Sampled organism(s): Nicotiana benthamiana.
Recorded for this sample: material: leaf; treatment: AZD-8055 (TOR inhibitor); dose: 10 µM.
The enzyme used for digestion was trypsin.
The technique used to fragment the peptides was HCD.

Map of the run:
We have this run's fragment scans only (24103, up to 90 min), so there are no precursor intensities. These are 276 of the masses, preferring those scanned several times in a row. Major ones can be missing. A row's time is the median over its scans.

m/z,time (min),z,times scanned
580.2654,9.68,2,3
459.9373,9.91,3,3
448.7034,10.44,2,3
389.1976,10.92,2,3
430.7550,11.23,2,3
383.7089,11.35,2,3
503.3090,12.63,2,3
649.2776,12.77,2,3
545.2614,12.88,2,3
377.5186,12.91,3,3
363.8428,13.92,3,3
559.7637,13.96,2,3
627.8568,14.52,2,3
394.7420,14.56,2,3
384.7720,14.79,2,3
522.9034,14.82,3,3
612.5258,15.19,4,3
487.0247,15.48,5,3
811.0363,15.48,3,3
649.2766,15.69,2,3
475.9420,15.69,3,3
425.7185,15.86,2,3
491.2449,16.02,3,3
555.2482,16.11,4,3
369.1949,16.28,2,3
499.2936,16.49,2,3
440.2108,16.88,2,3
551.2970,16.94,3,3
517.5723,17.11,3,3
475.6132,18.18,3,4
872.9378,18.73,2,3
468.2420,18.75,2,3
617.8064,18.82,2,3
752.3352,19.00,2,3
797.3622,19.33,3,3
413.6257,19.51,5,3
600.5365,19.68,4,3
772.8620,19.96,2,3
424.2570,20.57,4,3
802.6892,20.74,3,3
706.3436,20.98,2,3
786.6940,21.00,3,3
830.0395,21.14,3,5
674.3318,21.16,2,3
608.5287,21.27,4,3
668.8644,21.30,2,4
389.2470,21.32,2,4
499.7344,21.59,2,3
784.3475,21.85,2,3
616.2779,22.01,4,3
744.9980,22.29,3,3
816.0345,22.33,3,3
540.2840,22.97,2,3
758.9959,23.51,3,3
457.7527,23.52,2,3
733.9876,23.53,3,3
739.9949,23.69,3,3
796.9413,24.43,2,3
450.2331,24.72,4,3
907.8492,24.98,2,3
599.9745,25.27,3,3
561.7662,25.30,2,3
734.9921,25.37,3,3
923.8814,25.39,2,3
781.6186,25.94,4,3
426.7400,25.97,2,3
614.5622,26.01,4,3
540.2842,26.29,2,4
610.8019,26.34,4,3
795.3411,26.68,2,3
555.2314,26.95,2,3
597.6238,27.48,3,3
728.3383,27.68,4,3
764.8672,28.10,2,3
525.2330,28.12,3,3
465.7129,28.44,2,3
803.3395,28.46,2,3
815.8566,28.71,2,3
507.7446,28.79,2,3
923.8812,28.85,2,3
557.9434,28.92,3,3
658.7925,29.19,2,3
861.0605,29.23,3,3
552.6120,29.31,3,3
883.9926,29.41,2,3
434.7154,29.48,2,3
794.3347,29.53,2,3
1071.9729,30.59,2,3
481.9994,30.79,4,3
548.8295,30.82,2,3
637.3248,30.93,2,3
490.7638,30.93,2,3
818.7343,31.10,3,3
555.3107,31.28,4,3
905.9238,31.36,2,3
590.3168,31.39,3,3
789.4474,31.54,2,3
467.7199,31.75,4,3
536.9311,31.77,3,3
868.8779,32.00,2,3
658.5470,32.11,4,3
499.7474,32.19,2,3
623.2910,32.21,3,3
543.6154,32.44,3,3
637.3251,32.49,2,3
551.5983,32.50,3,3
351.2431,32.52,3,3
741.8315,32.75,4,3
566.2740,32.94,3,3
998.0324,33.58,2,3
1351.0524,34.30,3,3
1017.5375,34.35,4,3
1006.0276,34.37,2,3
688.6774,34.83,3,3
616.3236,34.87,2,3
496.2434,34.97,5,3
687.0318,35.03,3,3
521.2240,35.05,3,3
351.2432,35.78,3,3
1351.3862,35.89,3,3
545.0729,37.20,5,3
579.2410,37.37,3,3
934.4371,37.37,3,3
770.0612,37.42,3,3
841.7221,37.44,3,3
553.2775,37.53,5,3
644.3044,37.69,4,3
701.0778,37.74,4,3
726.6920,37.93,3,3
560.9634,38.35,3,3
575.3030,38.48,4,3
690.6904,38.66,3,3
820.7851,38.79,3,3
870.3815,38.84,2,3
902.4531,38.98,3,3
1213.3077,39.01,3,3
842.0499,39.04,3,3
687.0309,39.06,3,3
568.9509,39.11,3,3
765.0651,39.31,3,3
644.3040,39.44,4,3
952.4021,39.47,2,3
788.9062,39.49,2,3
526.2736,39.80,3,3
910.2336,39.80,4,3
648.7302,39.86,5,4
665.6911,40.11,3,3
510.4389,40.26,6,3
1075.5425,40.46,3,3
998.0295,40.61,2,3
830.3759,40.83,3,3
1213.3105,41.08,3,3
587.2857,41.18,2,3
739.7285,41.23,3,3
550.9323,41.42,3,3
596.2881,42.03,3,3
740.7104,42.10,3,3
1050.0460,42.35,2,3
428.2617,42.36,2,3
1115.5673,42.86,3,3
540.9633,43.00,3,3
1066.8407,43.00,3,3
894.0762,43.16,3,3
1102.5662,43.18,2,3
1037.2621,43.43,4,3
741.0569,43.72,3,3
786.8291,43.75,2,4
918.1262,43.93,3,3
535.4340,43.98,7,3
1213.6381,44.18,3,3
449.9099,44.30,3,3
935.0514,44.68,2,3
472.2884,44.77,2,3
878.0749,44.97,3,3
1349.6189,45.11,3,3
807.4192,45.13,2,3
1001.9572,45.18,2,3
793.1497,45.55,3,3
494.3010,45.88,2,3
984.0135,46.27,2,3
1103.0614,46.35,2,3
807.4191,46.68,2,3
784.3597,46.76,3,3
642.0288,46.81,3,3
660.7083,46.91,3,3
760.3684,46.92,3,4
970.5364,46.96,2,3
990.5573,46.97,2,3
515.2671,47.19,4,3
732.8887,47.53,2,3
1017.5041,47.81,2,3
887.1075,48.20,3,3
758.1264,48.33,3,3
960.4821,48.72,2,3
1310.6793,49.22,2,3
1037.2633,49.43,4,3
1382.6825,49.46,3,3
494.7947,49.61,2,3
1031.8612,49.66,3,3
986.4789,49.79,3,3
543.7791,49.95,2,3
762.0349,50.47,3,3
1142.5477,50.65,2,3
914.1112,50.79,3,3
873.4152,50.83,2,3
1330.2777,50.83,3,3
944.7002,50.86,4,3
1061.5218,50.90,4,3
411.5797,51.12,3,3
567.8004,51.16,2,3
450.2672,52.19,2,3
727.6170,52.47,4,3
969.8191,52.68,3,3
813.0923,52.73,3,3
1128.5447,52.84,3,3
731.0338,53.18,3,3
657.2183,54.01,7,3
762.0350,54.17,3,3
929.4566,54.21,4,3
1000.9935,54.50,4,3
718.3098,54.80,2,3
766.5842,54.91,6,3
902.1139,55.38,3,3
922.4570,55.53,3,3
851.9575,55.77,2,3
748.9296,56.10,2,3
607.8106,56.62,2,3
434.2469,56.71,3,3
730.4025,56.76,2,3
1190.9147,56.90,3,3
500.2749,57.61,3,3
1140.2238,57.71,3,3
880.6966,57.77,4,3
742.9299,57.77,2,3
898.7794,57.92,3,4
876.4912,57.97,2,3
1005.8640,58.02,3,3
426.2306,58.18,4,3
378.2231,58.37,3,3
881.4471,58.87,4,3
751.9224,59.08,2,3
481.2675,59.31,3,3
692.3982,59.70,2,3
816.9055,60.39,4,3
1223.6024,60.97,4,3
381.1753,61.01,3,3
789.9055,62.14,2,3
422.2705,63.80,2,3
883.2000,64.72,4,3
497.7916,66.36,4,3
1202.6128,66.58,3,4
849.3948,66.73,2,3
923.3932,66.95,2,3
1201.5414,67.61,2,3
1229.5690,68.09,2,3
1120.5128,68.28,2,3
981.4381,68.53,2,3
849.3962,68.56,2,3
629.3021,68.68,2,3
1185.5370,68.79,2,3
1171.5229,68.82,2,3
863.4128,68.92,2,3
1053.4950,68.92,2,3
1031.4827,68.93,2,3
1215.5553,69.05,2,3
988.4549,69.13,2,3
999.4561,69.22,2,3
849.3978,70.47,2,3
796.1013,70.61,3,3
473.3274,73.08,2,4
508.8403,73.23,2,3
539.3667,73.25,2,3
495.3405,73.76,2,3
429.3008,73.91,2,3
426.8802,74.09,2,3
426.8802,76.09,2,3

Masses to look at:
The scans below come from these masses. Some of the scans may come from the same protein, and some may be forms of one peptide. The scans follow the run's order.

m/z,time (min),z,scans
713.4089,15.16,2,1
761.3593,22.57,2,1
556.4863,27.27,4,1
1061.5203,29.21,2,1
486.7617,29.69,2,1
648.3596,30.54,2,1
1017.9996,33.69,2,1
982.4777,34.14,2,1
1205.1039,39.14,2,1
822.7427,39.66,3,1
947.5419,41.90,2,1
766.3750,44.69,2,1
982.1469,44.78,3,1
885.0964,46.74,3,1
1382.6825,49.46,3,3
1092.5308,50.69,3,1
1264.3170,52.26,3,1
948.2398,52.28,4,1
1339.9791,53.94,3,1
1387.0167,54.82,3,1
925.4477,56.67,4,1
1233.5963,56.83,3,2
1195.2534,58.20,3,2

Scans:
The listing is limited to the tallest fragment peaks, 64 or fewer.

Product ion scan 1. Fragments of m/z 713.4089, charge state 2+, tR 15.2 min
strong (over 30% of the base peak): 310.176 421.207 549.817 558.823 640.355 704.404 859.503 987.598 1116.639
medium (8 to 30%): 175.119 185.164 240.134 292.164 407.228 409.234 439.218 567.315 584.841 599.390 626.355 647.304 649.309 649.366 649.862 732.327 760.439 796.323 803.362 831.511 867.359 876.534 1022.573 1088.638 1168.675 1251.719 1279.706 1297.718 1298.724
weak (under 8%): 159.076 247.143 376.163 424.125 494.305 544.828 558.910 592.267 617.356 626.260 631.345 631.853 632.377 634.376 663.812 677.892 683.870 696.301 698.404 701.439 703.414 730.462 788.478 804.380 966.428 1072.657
Identified fragments: 159.076: b2+, 240.134: b3-H2O+, 292.164: y2-H2O+, 310.176: y2+, 421.207: y3-H2O+, 439.218: y3+, 494.305: b10++, 549.817: b11-H2O++, 558.823: b11++, 567.315: y4+, 584.841: y10++, 631.345: b12-H2O++, 632.377: b6+, 634.376: y11++, 640.355: b12++, 677.892: y12++, 703.414: b7+, 704.404: precursor-H2O++, 760.439: b8+, 831.511: a9+, 859.503: b9+, 987.598: b10+, 1116.639: b11+, 1168.675: y10+, 1279.706: b12+
Possible identities:
1) ASVGFK(+42.05)AGVKEYK | highly likely, 85%
2) something unlisted | less likely, 15%

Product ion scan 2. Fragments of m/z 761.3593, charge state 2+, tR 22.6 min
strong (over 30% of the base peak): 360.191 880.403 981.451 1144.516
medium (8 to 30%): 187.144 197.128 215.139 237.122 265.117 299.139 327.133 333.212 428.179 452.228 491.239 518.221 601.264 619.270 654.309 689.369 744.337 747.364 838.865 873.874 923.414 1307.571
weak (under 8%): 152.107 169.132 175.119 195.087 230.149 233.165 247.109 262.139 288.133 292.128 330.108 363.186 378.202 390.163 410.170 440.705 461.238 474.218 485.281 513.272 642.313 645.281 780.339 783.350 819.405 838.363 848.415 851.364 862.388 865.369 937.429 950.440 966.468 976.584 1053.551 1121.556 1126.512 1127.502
Identified fragments: 187.144: a2+, 197.128: b2-H2O+, 215.139: b2+, 230.149: int. TK, 237.122: int. TY-CO, 247.109: int. TY-H2O, 262.139: y2+, 265.117: int. TY, 292.128: int. YQ, 299.139: int. YY-CO, 327.133: int. YY, 360.191: b3-H2O+, 363.186: y3+, 378.202: b3+, 390.163: int. PEY, 410.170: int. TYY-H2O, 428.179: int. TYY, 440.705: y7++, 474.218: y4-NH3+, 518.221: int. PEYQ, 619.270: int. PEYQT, 642.313: b5+, 645.281: y10-H2O++, 654.309: y5+, 747.364: int. PEYQTK, 783.350: y6+, 862.388: y7-H2O+, 880.403: y7+, 981.451: y8+, 1126.512: y9-H2O+, 1144.516: y9+, 1307.571: y10+
Possible identities:
1) LTYYTPEYQTKD | almost certain, 99%

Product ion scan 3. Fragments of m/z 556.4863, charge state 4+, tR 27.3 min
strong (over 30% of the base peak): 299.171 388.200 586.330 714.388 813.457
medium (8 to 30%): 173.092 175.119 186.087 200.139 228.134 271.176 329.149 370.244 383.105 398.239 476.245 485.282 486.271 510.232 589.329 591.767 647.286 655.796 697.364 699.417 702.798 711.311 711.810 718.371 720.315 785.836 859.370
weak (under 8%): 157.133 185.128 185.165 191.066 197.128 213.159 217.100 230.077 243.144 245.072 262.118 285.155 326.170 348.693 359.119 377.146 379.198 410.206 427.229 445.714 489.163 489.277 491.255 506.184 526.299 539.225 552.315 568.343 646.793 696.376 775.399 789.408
Identified fragments: 175.119: y1+, 262.118: b2+, 359.119: int. NDE, 377.146: b3+, 379.198: y6-H2O++, 388.200: y6++, 445.714: y7++, 489.163: b4-NH3+, 506.184: b4+, 510.232: y8++, 591.767: y9++, 646.793: y10-H2O++, 647.286: y10-NH3++, 655.796: y10++, 711.311: y11-H2O++, 711.810: y11-NH3++, 720.315: y11++, 775.399: y6+, 785.836: y12++, 859.370: y13++
Possible identities:
1) FNDEFMEQYEDHRGYSR | almost certain, 99%

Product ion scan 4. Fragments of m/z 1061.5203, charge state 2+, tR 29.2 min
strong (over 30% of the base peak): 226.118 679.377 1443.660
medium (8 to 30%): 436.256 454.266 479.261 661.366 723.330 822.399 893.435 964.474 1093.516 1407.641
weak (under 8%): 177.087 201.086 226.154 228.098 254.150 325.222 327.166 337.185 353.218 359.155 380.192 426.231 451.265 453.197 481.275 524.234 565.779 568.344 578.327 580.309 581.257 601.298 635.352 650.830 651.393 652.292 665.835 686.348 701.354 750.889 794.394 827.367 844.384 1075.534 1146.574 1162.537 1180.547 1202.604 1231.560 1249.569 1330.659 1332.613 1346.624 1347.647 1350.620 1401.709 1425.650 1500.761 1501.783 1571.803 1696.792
Identified fragments: 177.087: y2+, 201.086: int. EA, 226.118: int. PQ, 254.150: int. PGV, 327.166: int. TPQ, 359.155: int. AAES, 380.192: int. PQPG, 426.231: b4+, 453.197: int. PPEE, 479.261: int. PQPGV, 524.234: int. PPEEA, 580.309: b6+, 581.257: int. PPEEAG, 661.366: b7-H2O+, 679.377: b7+, 1202.604: b12+, 1231.560: y14-H2O+, 1249.569: y14+, 1330.659: b14+, 1346.624: y15+, 1401.709: b15+, 1425.650: y16-H2O+, 1443.660: y16+, 1500.761: b16+, 1571.803: b17+, 1696.792: y19+
Possible identities:
1) VTPQPGVPPEEAGAAVAAESSTG | almost certain, 99%

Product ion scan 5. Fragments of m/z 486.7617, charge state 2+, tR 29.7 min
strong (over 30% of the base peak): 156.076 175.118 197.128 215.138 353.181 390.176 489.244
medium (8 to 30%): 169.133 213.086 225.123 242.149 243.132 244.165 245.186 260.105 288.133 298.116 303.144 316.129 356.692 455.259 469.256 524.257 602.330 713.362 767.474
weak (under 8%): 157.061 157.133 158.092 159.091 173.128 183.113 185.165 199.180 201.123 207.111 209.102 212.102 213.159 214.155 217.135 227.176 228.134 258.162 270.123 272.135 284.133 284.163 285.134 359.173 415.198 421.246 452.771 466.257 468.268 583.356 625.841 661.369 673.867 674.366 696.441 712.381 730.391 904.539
Identified fragments: 156.076: y1+, 185.165: int. LV-CO, 213.159: int. LV, 214.155: int. LQ-CO, 215.138: a2+, 225.123: b2-H2O+, 242.149: int. LQ, 243.132: b2+, 285.134: y2-H2O+, 303.144: y2+, 353.181: b3-H2O+, 356.692: y6-H2O++, 390.176: y3+, 466.257: b4-H2O+, 489.244: y4+, 602.330: y5+, 712.381: y6-H2O+, 713.362: y6-NH3+, 730.391: y6+
Possible identities:
1) ELQLVSFH | almost certain, 99%

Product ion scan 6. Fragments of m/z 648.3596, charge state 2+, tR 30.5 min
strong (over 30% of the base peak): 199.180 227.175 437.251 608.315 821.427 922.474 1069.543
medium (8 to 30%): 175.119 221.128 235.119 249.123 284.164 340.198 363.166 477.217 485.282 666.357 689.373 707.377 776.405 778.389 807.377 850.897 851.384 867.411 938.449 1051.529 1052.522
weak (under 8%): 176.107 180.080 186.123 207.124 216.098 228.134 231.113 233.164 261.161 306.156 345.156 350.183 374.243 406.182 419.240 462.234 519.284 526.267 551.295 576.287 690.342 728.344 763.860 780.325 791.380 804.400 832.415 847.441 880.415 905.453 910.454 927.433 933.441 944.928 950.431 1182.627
Identified fragments: 199.180: a2+, 207.124: int. PH-CO, 216.098: int. TN, 221.128: int. FT-CO, 227.175: b2+, 231.113: int. FT-H2O, 233.164: int. IF-CO, 235.119: int. PH, 249.123: int. FT, 261.161: int. IF, 306.156: int. PHA, 340.198: y3+, 345.156: int. FTN-H2O, 363.166: int. FTN, 374.243: b3+, 406.182: int. GNPH, 419.240: y4-H2O+, 437.251: y4+, 462.234: int. FTNV, 526.267: y10-H2O++, 551.295: y5+, 608.315: y6+, 707.377: y7+, 804.400: y8-NH3+, 821.427: y8+, 905.453: y9-NH3+, 922.474: y9+, 1051.529: y10-H2O+, 1052.522: y10-NH3+, 1069.543: y10+, 1182.627: y11+
Possible identities:
1) IIFTNVGNPHAL | almost certain, 99%

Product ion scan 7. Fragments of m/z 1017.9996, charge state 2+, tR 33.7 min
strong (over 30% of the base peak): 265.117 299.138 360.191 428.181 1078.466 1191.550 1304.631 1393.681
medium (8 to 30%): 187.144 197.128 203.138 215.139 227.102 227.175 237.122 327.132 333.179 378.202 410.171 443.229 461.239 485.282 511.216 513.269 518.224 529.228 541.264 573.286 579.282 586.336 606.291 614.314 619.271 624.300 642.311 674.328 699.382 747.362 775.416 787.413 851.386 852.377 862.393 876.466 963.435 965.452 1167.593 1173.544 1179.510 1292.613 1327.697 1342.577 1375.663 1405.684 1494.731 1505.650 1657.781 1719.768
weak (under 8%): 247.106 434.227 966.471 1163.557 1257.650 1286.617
Relative to scan 2, this peptide measures about 513.28 Da heavier. The peaks in common include that scan's b2+, b3+ and b5+. Shifted by that mass: that scan's y2+ to 775.416 (y7+ here), y3+ to 876.466 (y8+ here), y5+ to 1167.593 (y10+ here), y7+ to 1393.681 (y12+ here), y8+ to 1494.731 (y13+ here).
Identified fragments: 187.144: a2+, 197.128: b2-H2O+, 203.138: y2+, 215.139: b2+, 360.191: b3-H2O+, 378.202: b3+, 410.171: int. TYY-H2O, 428.181: int. TYY, 513.269: a4+, 518.224: int. PEYQ, 529.228: int. TYYT, 541.264: b4+, 614.314: a5+, 619.271: int. PEYQT, 624.300: b5-H2O+, 642.311: b5+, 747.362: int. PEYQTK, 775.416: y7+, 851.386: b14-H2O++, 876.466: y8+, 1167.593: y10+, 1375.663: y12-H2O+, 1393.681: y12+, 1494.731: y13+, 1657.781: y14+, 1719.768: b14+
Possible identities:
1) LTYYTPEYQTKDTDILA | almost certain, 99%

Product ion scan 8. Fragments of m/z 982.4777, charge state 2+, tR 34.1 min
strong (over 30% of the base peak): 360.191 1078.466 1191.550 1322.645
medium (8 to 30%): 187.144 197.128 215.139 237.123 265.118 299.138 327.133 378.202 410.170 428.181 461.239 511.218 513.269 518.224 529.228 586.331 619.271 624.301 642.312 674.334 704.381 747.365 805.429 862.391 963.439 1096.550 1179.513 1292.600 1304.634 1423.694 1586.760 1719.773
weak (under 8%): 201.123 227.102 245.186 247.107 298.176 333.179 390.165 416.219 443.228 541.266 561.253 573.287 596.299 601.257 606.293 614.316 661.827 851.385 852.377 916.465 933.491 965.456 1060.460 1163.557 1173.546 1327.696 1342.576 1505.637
Relative to scan 7, this peptide measures about 71.04 Da lighter. Shared peaks include scan 7's b2+, b3+, b4+, b5+ and b14+. Moved by the same mass: scan 7's y7+ to 704.381 (y6+ here), y8+ to 805.429 (y7+ here), y10+ to 1096.550 (y9+ here), y12+ to 1322.645 (y11+ here), y13+ to 1423.694 (y12+ here).
Identified fragments: 187.144: a2+, 197.128: b2-H2O+, 215.139: b2+, 227.102: int. PE, 237.123: int. TY-CO, 245.186: y2+, 247.107: int. TY-H2O, 265.118: int. TY, 299.138: int. YY-CO, 327.133: int. YY, 360.191: b3-H2O+, 378.202: b3+, 390.165: int. PEY, 410.170: int. TYY-H2O, 428.181: int. TYY, 513.269: a4+, 518.224: int. PEYQ, 529.228: int. TYYT, 541.266: b4+, 614.316: a5+, 619.271: int. PEYQT, 624.301: b5-H2O+, 642.312: b5+, 661.827: y11++, 704.381: y6+, 747.365: int. PEYQTK, 805.429: y7+, 851.385: b14-H2O++, 916.465: y8-NH3+, 933.491: y8+, 1096.550: y9+, 1304.634: y11-H2O+, 1322.645: y11+, 1423.694: y12+, 1586.760: y13+, 1719.773: b14+
Possible identities:
1) LTYYTPEYQTKDTDIL | almost certain, 99%

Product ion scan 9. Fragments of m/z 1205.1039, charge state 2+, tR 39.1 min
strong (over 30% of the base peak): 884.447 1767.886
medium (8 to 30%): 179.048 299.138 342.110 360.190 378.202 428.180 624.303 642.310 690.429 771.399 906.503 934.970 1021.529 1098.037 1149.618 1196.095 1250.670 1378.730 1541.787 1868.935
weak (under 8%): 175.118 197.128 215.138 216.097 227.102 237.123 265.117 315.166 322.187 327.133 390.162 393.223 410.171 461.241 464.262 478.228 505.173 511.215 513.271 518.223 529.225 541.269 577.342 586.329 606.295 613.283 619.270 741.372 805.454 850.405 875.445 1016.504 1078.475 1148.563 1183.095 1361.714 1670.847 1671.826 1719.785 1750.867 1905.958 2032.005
Compared with scan 7, this peptide measures about 374.21 Da heavier. Recurring here: that scan's b2+, b3+, b4+, b5+ and b14+. Moved by the same mass: scan 7's y2+ to 577.342 (y5+ here), y7+ to 1149.618 (y10+ here), y8+ to 1250.670 (y11+ here), y10+ to 1541.787 (y13+ here), y12+ to 1767.886 (y15+ here).
Identified fragments: 175.118: y1+, 197.128: b2-H2O+, 215.138: b2+, 227.102: int. PE, 237.123: int. TY-CO, 265.117: int. TY, 299.138: int. YY-CO, 322.187: y2+, 327.133: int. YY, 360.190: b3-H2O+, 378.202: b3+, 390.162: int. PEY, 393.223: y3+, 410.171: int. TYY-H2O, 428.180: int. TYY, 464.262: y4+, 513.271: a4+, 518.223: int. PEYQ, 529.225: int. TYYT, 541.269: b4+, 577.342: y5+, 619.270: int. PEYQT, 624.303: b5-H2O+, 642.310: b5+, 690.429: y6+, 771.399: y13++, 805.454: y7+, 850.405: b7-H2O+, 875.445: y15-H2O++, 884.447: y15++, 906.503: y8+, 934.970: y16++, 1016.504: y17++, 1021.529: y9+, 1098.037: y18++, 1148.563: y19++, 1149.618: y10+, 1196.095: precursor-H2O++, 1250.670: y11+, 1361.714: y12-NH3+, 1378.730: y12+, 1541.787: y13+, 1670.847: y14+, 1719.785: b14+, 1750.867: y15-NH3+, 1767.886: y15+, 1868.935: y16+, 2032.005: y17+
Possible identities:
1) LTYYTPEYQTKDTDILAAFR | almost certain, 99%

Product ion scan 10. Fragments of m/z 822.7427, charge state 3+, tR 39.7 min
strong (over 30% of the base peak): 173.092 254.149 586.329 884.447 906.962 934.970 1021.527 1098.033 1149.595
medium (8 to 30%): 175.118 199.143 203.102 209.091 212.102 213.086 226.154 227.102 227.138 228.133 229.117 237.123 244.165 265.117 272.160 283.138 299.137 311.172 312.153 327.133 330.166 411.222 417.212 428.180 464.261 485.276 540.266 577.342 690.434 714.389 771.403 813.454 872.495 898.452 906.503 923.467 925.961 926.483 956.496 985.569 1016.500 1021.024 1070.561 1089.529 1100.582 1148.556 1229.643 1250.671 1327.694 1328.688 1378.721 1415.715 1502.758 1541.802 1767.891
Compared with scan 9, the neutral mass is about 57.01 Da heavier. Shared peaks include that scan's y13+, y13++, y15+, y15++, y16++, y17++, y18++ and y19++. Moved by the same mass: scan 9's b2+ to 272.160.
Identified fragments: 175.118: y1+, 209.091: int. PE-H2O, 227.102: int. PE, 229.117: int. DI, 237.123: int. TY-CO, 244.165: a2+, 254.149: b2-H2O+, 265.117: int. TY, 272.160: b2+, 299.137: int. YY-CO, 312.153: int. TDI-H2O, 327.133: int. YY, 330.166: int. TDI, 417.212: b3-H2O+, 428.180: int. TYY, 464.261: y4+, 577.342: y5+, 690.434: y6+, 771.403: y13++, 884.447: y15++, 906.503: y8+, 925.961: y16-H2O++, 934.970: y16++, 1016.500: y17++, 1021.527: y9+, 1089.529: y18-NH3++, 1098.033: y18++, 1148.556: y19++, 1250.671: y11+, 1378.721: y12+, 1541.802: y13+, 1767.891: y15+
Possible identities:
1) (+57.02)-LTYYTPEYQTKDTDILAAFR | highly likely, 85%
2) something unlisted | less likely, 15%

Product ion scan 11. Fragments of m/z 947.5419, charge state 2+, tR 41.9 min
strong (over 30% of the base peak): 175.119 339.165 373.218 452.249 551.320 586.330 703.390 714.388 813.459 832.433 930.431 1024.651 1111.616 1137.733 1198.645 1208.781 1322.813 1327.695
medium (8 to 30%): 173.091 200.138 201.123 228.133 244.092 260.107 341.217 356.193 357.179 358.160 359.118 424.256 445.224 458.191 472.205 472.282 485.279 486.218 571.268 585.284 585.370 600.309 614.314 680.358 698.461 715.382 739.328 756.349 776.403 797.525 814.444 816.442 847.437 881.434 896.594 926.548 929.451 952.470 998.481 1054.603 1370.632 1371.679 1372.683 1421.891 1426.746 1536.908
Identified fragments: 175.119: y1+, 201.123: a2+, 339.165: b3-H2O+, 341.217: int. IQV, 356.193: y3-NH3+, 357.179: b3+, 359.118: int. DQD, 373.218: y3+, 472.205: b4+, 472.282: y4+, 571.268: b5+, 585.370: y5+, 698.461: y6+, 739.328: b7-NH3+, 756.349: b7+, 797.525: y7+, 896.594: y8+, 1024.651: y9+, 1137.733: y10+, 1208.781: y11+, 1322.813: y12+, 1421.891: y13+, 1536.908: y14+
Possible identities:
1) IDQDVNAIQVVILVPTR picked at isotope +1 | highly likely, 90%

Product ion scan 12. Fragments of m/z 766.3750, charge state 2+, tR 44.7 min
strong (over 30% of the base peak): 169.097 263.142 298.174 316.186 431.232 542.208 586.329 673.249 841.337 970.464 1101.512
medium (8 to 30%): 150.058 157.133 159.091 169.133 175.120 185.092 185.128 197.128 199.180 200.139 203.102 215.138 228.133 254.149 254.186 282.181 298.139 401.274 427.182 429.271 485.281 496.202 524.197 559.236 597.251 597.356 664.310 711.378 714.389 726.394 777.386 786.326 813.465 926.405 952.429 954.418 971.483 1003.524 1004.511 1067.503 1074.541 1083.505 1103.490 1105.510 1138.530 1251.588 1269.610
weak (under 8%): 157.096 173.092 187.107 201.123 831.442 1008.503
Identified fragments: 150.058: y1+, 185.092: b2-H2O+, 203.102: b2+, 263.142: y2+, 282.181: int. LPA, 298.139: int. PAE, 298.174: b3-H2O+, 316.186: b3+, 401.274: a4+, 427.182: int. PAEE, 429.271: b4+, 431.232: y4+, 542.208: int. PAEED, 597.356: b6+, 673.249: int. PAEEDM, 726.394: b7+, 970.464: b9+, 1083.505: b10-H2O+, 1101.512: b10+, 1251.588: b12-H2O+, 1269.610: b12+
Possible identities:
1) TTILPAEEDMPAIM | almost certain, 99%

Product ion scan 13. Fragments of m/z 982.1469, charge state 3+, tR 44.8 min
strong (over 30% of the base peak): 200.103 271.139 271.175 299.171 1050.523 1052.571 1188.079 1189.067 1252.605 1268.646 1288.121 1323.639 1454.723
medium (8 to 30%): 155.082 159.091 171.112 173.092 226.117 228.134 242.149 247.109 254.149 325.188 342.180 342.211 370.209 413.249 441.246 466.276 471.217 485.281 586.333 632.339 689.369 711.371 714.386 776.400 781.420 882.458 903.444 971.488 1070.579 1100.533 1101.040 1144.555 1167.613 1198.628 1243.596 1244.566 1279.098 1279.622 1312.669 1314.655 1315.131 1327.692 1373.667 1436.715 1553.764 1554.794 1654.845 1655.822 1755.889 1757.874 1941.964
Identified fragments: 159.091: imm W, 171.112: int. AV, 200.103: b3+, 242.149: int. AAV, 271.175: a4+, 299.171: b4+, 342.211: a5+, 370.209: b5+, 413.249: a6+, 441.246: b6+, 466.276: y3+, 781.420: y6+, 971.488: y16++, 1050.523: y18++, 1052.571: y9+, 1101.040: y19++, 1144.555: y20++, 1188.079: y21++, 1243.596: y22-H2O++, 1252.605: y22++, 1268.646: y11+, 1288.121: y23++, 1315.131: y24-NH3++, 1323.639: y24++, 1436.715: y12-H2O+, 1454.723: y12+, 1654.845: y14+, 1755.889: y15+, 1941.964: y16+
Possible identities:
1) GAAVAAESSTGTWTTVWTDGLTSLDRYK | almost certain, 99%

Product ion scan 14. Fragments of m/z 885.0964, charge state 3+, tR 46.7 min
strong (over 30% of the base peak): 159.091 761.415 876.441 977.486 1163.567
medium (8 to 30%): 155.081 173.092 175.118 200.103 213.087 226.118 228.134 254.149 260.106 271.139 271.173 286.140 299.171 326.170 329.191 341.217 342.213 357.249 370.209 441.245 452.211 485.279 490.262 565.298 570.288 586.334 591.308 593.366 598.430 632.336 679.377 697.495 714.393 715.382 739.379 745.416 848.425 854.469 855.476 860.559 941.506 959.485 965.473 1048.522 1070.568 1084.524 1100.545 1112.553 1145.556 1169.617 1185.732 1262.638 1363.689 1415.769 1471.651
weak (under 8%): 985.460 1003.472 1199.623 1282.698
Relative to scan 13, this peptide measures about 291.15 Da lighter. Shared peaks include that scan's b3+, b4+, b5+ and b6+. Shifted by that mass: that scan's y3+ to 175.118 (y1+ here), y6+ to 490.262 (y4+ here), y9+ to 761.415 (y7+ here), y11+ to 977.486 (y9+ here), y12+ to 1163.567 (y10+ here).
Identified fragments: 159.091: imm W, 175.118: y1+, 200.103: b3+, 286.140: int. DGL, 299.171: b4+, 342.213: a5+, 370.209: b5+, 441.245: b6+, 490.262: y4+, 570.288: b7+, 591.308: y5+, 761.415: y7+, 876.441: y8+, 959.485: y9-H2O+, 977.486: y9+, 985.460: b12-H2O+, 1003.472: b12+, 1145.556: y10-H2O+, 1163.567: y10+, 1262.638: y11+, 1363.689: y12+
Possible identities:
1) GAAVAAESSTGTWTTVWTDGLTSLDR | almost certain, 99%

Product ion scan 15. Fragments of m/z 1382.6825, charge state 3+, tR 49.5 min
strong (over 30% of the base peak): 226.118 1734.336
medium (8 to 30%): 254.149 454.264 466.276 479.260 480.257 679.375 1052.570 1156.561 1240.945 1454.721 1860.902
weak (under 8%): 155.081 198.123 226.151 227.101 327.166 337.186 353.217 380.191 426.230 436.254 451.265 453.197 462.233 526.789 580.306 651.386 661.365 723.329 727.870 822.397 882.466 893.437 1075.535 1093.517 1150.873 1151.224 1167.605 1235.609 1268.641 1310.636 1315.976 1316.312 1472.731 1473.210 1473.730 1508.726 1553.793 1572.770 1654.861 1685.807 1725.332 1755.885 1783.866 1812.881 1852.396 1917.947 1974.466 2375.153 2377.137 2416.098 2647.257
Against scan 13, the neutral mass is about 1201.61 Da heavier. Shared peaks include scan 13's y3+, y9+, y11+, y12+, y14+ and y15+.
Identified fragments: 155.081: int. PG, 198.123: int. PQ-CO, 226.118: int. PQ, 227.101: int. PE, 254.149: int. PGV, 327.166: int. TPQ, 380.191: int. PQPG, 426.230: b4+, 453.197: int. PPEE, 466.276: y3+, 479.260: int. PQPGV, 526.789: y9++, 580.306: b6+, 651.386: a7+, 661.365: b7-H2O+, 679.375: b7+, 727.870: y12++, 882.466: y7+, 1052.570: y9+, 1167.605: y10+, 1268.641: y11+, 1315.976: y38+++, 1316.312: y38+++ iso1, 1454.721: y12+, 1472.731: y28++, 1553.793: y13+, 1572.770: y30++, 1654.861: y14+, 1685.807: y32++, 1725.332: y33-H2O++, 1734.336: y33++, 1755.885: y15+, 1783.866: y34++, 1852.396: y36-NH3++, 1860.902: y36++, 2375.153: y21+
Possible identities:
1) VTPQPGVPPEEAGAAVAAESSTGTWTTVWTDGLTSLDRYK | highly likely, 90%

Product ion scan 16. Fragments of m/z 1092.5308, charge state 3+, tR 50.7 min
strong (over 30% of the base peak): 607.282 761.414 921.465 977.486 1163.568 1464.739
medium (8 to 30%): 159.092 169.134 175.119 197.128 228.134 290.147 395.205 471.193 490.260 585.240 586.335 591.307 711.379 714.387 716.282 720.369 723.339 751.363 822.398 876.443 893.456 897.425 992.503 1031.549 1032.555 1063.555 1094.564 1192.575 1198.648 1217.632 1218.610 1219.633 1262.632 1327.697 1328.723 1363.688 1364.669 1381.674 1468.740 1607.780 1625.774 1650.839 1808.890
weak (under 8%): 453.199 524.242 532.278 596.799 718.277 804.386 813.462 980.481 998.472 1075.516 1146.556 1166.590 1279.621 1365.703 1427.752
Relative to scan 14, the neutral mass is about 622.30 Da heavier. Shared peaks include scan 14's y4+, y5+, y7+, y8+, y9+, y10+, y11+ and y12+. Moved by the same mass: that scan's b3+ to 822.398 (b9+ here), b4+ to 921.465 (b10+ here), b5+ to 992.503 (b11+ here), b6+ to 1063.555 (b12+ here), b7+ to 1192.575 (b13+ here).
Identified fragments: 159.092: imm W, 169.134: a2+, 175.119: y1+, 197.128: b2+, 290.147: y2+, 453.199: int. PPEE, 490.260: y4+, 591.307: y5+, 751.363: b8+, 761.414: y7+, 804.386: b9-H2O+, 822.398: b9+, 876.443: y8+, 921.465: b10+, 977.486: y9+, 992.503: b11+, 1063.555: b12+, 1146.556: y10-NH3+, 1163.568: y10+, 1192.575: b13+, 1218.610: y23-H2O++, 1262.632: y11+, 1279.621: b14+, 1363.688: y12+, 1464.739: y13+, 1607.780: b18-H2O+, 1625.774: b18+, 1650.839: y14+, 1808.890: y16+
Possible identities:
1) VPPEEAGAAVAAESSTGTWTTVWTDGLTSLDR | almost certain, 98%

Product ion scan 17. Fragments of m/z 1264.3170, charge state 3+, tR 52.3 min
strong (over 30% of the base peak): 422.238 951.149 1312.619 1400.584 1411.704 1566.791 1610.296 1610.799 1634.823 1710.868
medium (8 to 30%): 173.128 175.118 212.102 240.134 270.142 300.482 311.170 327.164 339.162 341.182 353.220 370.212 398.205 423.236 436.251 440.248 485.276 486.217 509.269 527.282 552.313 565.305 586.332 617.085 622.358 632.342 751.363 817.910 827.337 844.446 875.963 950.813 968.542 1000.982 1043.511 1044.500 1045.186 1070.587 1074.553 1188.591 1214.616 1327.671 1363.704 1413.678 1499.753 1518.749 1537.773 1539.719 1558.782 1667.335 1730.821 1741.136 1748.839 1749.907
Identified fragments: 175.118: y1+, 240.134: b3-H2O+, 311.170: int. PNV, 353.220: b4-H2O+, 398.205: int. SPNV, 440.248: b5-H2O+, 565.305: y4+, 817.910: y14++, 968.542: b10+, 1043.511: y8+, 1312.619: y11+, 1411.704: y25++, 1537.773: y13+, 1566.791: y28++, 1610.296: y29++, 1610.799: y29++ iso1, 1634.823: y14+, 1730.821: y15-H2O+, 1748.839: y15+
Possible identities:
1) VASISLSPNVPGQIFMGLMVNPPKPGDISYDQYVR picked at isotope +1 | highly likely, 90%

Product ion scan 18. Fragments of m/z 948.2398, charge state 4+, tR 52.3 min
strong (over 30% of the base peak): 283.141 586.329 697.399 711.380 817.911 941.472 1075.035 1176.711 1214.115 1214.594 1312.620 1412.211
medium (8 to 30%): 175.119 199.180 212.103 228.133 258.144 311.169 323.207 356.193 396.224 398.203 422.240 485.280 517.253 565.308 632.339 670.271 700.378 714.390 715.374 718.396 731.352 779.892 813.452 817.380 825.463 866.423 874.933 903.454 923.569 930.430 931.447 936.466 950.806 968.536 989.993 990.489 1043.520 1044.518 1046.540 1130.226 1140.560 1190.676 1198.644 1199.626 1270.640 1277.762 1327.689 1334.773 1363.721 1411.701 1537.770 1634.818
Identified fragments: 175.119: y1+, 258.144: b3+, 283.141: int. PGQ, 311.169: int. PNV, 323.207: int. PPK, 396.224: int. PGQI, 398.203: int. SPNV, 565.308: y4+, 817.911: y14++, 866.423: y15-NH3++, 874.933: y15++, 930.430: y7+, 941.472: y25+++, 968.536: b10+, 989.993: y17++, 990.489: y17++ iso1, 1043.520: y8+, 1044.518: y8+ iso1, 1046.540: y18++, 1075.035: y19++, 1140.560: y20++, 1214.115: y21++, 1270.640: y22++, 1312.620: y11+, 1411.701: y25++, 1412.211: y25++ iso1, 1537.770: y13+, 1634.818: y14+
Possible identities:
1) VASISLSPNVPGQIFMGLMVNPPKPGDISYDQYVR | highly likely, 90%

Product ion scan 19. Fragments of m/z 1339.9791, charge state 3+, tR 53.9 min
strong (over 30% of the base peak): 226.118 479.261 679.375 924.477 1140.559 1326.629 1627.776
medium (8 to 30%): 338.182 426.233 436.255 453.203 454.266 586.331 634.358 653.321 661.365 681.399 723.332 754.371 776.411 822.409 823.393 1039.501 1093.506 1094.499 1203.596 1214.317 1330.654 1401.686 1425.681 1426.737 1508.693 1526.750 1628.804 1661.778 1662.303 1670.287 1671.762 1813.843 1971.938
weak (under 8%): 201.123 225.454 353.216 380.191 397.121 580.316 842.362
Against scan 15, this peptide measures about 128.11 Da lighter. Recurring here: scan 15's b4+, b6+ and b7+. Moved by the same mass: that scan's y7+ to 754.371 (y6+ here), y9+ to 924.477 (y8+ here), y10+ to 1039.501 (y9+ here), y12+ to 1326.629 (y11+ here), y13+ to 1425.681 (y12+ here).
Identified fragments: 201.123: b2+, 226.118: int. PQ, 338.182: y2+, 380.191: int. PQPG, 426.233: b4+, 453.203: y3+, 479.261: int. PQPGV, 580.316: b6+, 653.321: y5+, 661.365: b7-H2O+, 679.375: b7+, 754.371: y6+, 924.477: y8+, 1039.501: y9+, 1140.559: y10+, 1326.629: y11+, 1330.654: b14+, 1401.686: b15+, 1425.681: y12+, 1508.693: y29++, 1526.750: y13+, 1627.776: y14+, 1661.778: y32-NH3++, 1670.287: y32++, 1813.843: y15+, 1971.938: y17+
Possible identities:
1) VTPQPGVPPEEAGAAVAAESSTGTWTTVWTDGLTSLDRY | almost certain, 99%

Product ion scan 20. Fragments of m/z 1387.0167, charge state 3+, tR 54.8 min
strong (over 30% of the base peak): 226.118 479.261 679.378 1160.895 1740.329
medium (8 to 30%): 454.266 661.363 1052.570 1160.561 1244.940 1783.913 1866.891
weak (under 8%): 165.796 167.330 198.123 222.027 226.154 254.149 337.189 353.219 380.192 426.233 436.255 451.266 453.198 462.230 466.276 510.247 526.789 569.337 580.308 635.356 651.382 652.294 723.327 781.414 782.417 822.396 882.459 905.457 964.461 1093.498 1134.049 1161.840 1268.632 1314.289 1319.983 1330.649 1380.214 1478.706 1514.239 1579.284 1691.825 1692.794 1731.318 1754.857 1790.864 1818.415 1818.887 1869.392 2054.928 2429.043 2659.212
Identified fragments: 198.123: int. PQ-CO, 226.118: int. PQ, 254.149: int. PGV, 380.192: int. PQPG, 426.233: b4+, 453.198: int. PPEE, 466.276: y3+, 479.261: int. PQPGV, 526.789: y9++, 580.308: b6+, 651.382: a7+, 661.363: b7-H2O+, 679.378: b7+, 781.414: y6+, 782.417: y6+ iso1, 882.459: y7+, 1052.570: y9+, 1268.632: y11+, 1319.983: y38+++, 1330.649: b14+, 1514.239: y29++, 1691.825: y32++, 1731.318: y33-H2O++, 1740.329: y33++, 1754.857: b19-NH3+, 1818.415: y35++, 1866.891: y36++
Possible identities:
1) VTPQPGVPPEEAGAAVAAESSTGIWTTVWTDGLTSLDRYK picked at isotope +1 | highly likely, 90%

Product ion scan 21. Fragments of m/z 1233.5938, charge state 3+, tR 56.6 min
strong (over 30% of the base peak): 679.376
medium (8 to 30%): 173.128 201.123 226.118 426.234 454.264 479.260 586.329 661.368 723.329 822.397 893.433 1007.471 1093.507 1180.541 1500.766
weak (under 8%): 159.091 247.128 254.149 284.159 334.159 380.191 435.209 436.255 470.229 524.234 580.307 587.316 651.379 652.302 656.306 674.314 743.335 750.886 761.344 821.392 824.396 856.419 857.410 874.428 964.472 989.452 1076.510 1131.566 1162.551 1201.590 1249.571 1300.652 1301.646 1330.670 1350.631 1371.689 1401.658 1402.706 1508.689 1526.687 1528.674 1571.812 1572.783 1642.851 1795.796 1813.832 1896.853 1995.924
Relative to scan 19, this peptide measures about 319.16 Da lighter. Shared peaks include scan 19's b2+, b4+, b6+, b7+ and b14+. Moved by the same mass: scan 19's y5+ to 334.159 (y3+ here), y6+ to 435.209 (y4+ here), y10+ to 821.392 (y8+ here), y11+ to 1007.471 (y9+ here).
Identified fragments: 159.091: imm W, 173.128: a2+, 201.123: b2+, 226.118: int. PQ, 247.128: y2+, 254.149: int. PGV, 334.159: y3+, 380.191: int. PQPG, 426.234: b4+, 435.209: y4+, 479.260: int. PQPGV, 524.234: int. PPEEA, 580.307: b6+, 651.379: a7+, 661.368: b7-H2O+, 679.376: b7+, 821.392: y8+, 989.452: y9-H2O+, 1007.471: y9+, 1131.566: b11+, 1330.670: b14+, 1500.766: b16+, 1571.812: b17+, 1642.851: b18+
Possible identities:
1) VTPQPGVPPEEAGAAVAAESSTGTWTTVWTDGLTSLD | highly likely, 90%

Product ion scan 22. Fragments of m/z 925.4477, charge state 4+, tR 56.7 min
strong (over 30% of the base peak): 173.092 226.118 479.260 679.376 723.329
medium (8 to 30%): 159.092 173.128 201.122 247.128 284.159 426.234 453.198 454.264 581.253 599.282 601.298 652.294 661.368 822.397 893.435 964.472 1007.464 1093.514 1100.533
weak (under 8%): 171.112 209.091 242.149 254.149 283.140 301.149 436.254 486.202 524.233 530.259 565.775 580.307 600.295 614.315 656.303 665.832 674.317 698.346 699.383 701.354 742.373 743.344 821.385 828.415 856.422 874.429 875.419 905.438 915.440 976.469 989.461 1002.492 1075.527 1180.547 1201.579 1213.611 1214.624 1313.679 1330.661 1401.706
The same neutral mass as scan 21, at another charge and at about the same time. Recurring here: scan 21's b2+, b4+, b6+, b7+, b14+, y2+, y8+ and y9+.
Identified fragments: 159.092: imm W, 173.128: a2+, 201.122: b2+, 242.149: int. AAV, 247.128: y2+, 254.149: int. PGV, 283.140: int. QPG, 426.234: b4+, 453.198: int. PPEE, 479.260: int. PQPGV, 524.233: int. PPEEA, 580.307: b6+, 581.253: int. PPEEAG, 661.368: b7-H2O+, 679.376: b7+, 821.385: y8+, 875.419: y35++++, 989.461: y9-H2O+, 1007.464: y9+, 1330.661: b14+, 1401.706: b15+
Possible identities:
1) VTPQPGVPPEEAGAAVAAESSTGTWTTVWTDGLTSLD | highly likely, 90%

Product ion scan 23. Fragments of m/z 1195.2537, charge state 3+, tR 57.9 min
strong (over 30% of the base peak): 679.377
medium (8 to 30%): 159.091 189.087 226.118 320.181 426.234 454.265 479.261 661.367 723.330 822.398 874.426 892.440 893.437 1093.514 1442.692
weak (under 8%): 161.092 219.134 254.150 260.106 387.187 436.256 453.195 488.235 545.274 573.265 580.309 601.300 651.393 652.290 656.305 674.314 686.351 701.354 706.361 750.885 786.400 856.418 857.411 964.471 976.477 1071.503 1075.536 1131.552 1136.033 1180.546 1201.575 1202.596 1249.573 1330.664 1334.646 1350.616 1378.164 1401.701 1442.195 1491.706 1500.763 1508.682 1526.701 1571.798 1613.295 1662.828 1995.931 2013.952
Relative to scan 21, the neutral mass is about 115.02 Da lighter. Shared peaks include scan 21's b4+, b6+, b7+, b14+, b16+ and b17+. Moved by the same mass: that scan's y3+ to 219.134 (y2+ here), y4+ to 320.181 (y3+ here), y8+ to 706.361 (y7+ here), y9+ to 892.440 (y8+ here).
Identified fragments: 159.091: imm W, 219.134: y2+, 254.150: int. PGV, 320.181: y3+, 387.187: int. TDGL, 426.234: b4+, 453.195: int. PPEE, 479.261: int. PQPGV, 580.309: b6+, 661.367: b7-H2O+, 679.377: b7+, 706.361: y7+, 874.426: y8-H2O+, 892.440: y8+, 1202.596: b12+, 1330.664: b14+, 1401.701: b15+, 1500.763: b16+, 1571.798: b17+
Possible identities:
1) VTPQPGVPPEEAGAAVAAESSTGTWTTVWTDGLTSL | highly likely, 90%

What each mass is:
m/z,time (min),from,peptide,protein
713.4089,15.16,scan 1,ASVGFK(+42.05)AGVKEYK,rbcL
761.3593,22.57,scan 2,LTYYTPEYQTKD,rbcL
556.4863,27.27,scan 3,FNDEFMEQYEDHRGYSR,Glutamate--glyoxylate aminotransferase 2 (A0A1U7VJI5)
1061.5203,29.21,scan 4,VTPQPGVPPEEAGAAVAAESSTG,rbcL
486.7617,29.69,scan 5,ELQLVSFH,Glutamate--glyoxylate aminotransferase 2 (A0A1U7VJI5)
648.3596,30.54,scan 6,IIFTNVGNPHAL,Glutamate--glyoxylate aminotransferase 2 (A0A1U7VJI5)
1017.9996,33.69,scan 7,LTYYTPEYQTKDTDILA,rbcL
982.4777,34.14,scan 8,LTYYTPEYQTKDTDIL,rbcL
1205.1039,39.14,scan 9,LTYYTPEYQTKDTDILAAFR,rbcL
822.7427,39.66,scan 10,(+57.02)-LTYYTPEYQTKDTDILAAFR,rbcL
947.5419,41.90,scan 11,IDQDVNAIQVVILVPTR picked at isotope +1,-
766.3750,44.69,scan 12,TTILPAEEDMPAIM,Glutamate--glyoxylate aminotransferase 2 (A0A1U7VJI5)
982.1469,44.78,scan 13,GAAVAAESSTGTWTTVWTDGLTSLDRYK,rbcL
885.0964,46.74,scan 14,GAAVAAESSTGTWTTVWTDGLTSLDR,rbcL
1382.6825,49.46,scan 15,VTPQPGVPPEEAGAAVAAESSTGTWTTVWTDGLTSLDRYK,rbcL
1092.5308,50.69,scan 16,VPPEEAGAAVAAESSTGTWTTVWTDGLTSLDR,rbcL
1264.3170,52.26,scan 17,VASISLSPNVPGQIFMGLMVNPPKPGDISYDQYVR picked at isotope +1,Glutamate--glyoxylate aminotransferase 2 (A0A1U7VJI5)
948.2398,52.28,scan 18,VASISLSPNVPGQIFMGLMVNPPKPGDISYDQYVR,Glutamate--glyoxylate aminotransferase 2 (A0A1U7VJI5)
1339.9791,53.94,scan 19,VTPQPGVPPEEAGAAVAAESSTGTWTTVWTDGLTSLDRY,rbcL
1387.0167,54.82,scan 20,VTPQPGVPPEEAGAAVAAESSTGIWTTVWTDGLTSLDRYK picked at isotope +1,a variant or close relative of rbcL
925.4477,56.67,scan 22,VTPQPGVPPEEAGAAVAAESSTGTWTTVWTDGLTSLD,rbcL
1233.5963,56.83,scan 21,VTPQPGVPPEEAGAAVAAESSTGTWTTVWTDGLTSLD,rbcL
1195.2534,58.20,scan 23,VTPQPGVPPEEAGAAVAAESSTGTWTTVWTDGLTSL,rbcL

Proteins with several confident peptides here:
- Scans 1, 2, 4, 7, 8, 9, 10, 13, 14, 15, 16, 19, 20, 21, 22 and 23: 14 peptides of Ribulose bisphosphate carboxylase large chain (rbcL, Q3C1J4, Nicotiana sylvestris) or of its close relatives.
- Scans 3, 5, 6, 12, 17 and 18: 5 peptides of Glutamate--glyoxylate aminotransferase 2 (LOC104216677, A0A1U7VJI5, Nicotiana sylvestris). These scans cover residues 40-51, 280-287, 320-354, 445-458 and 464-480 of its 481 residues.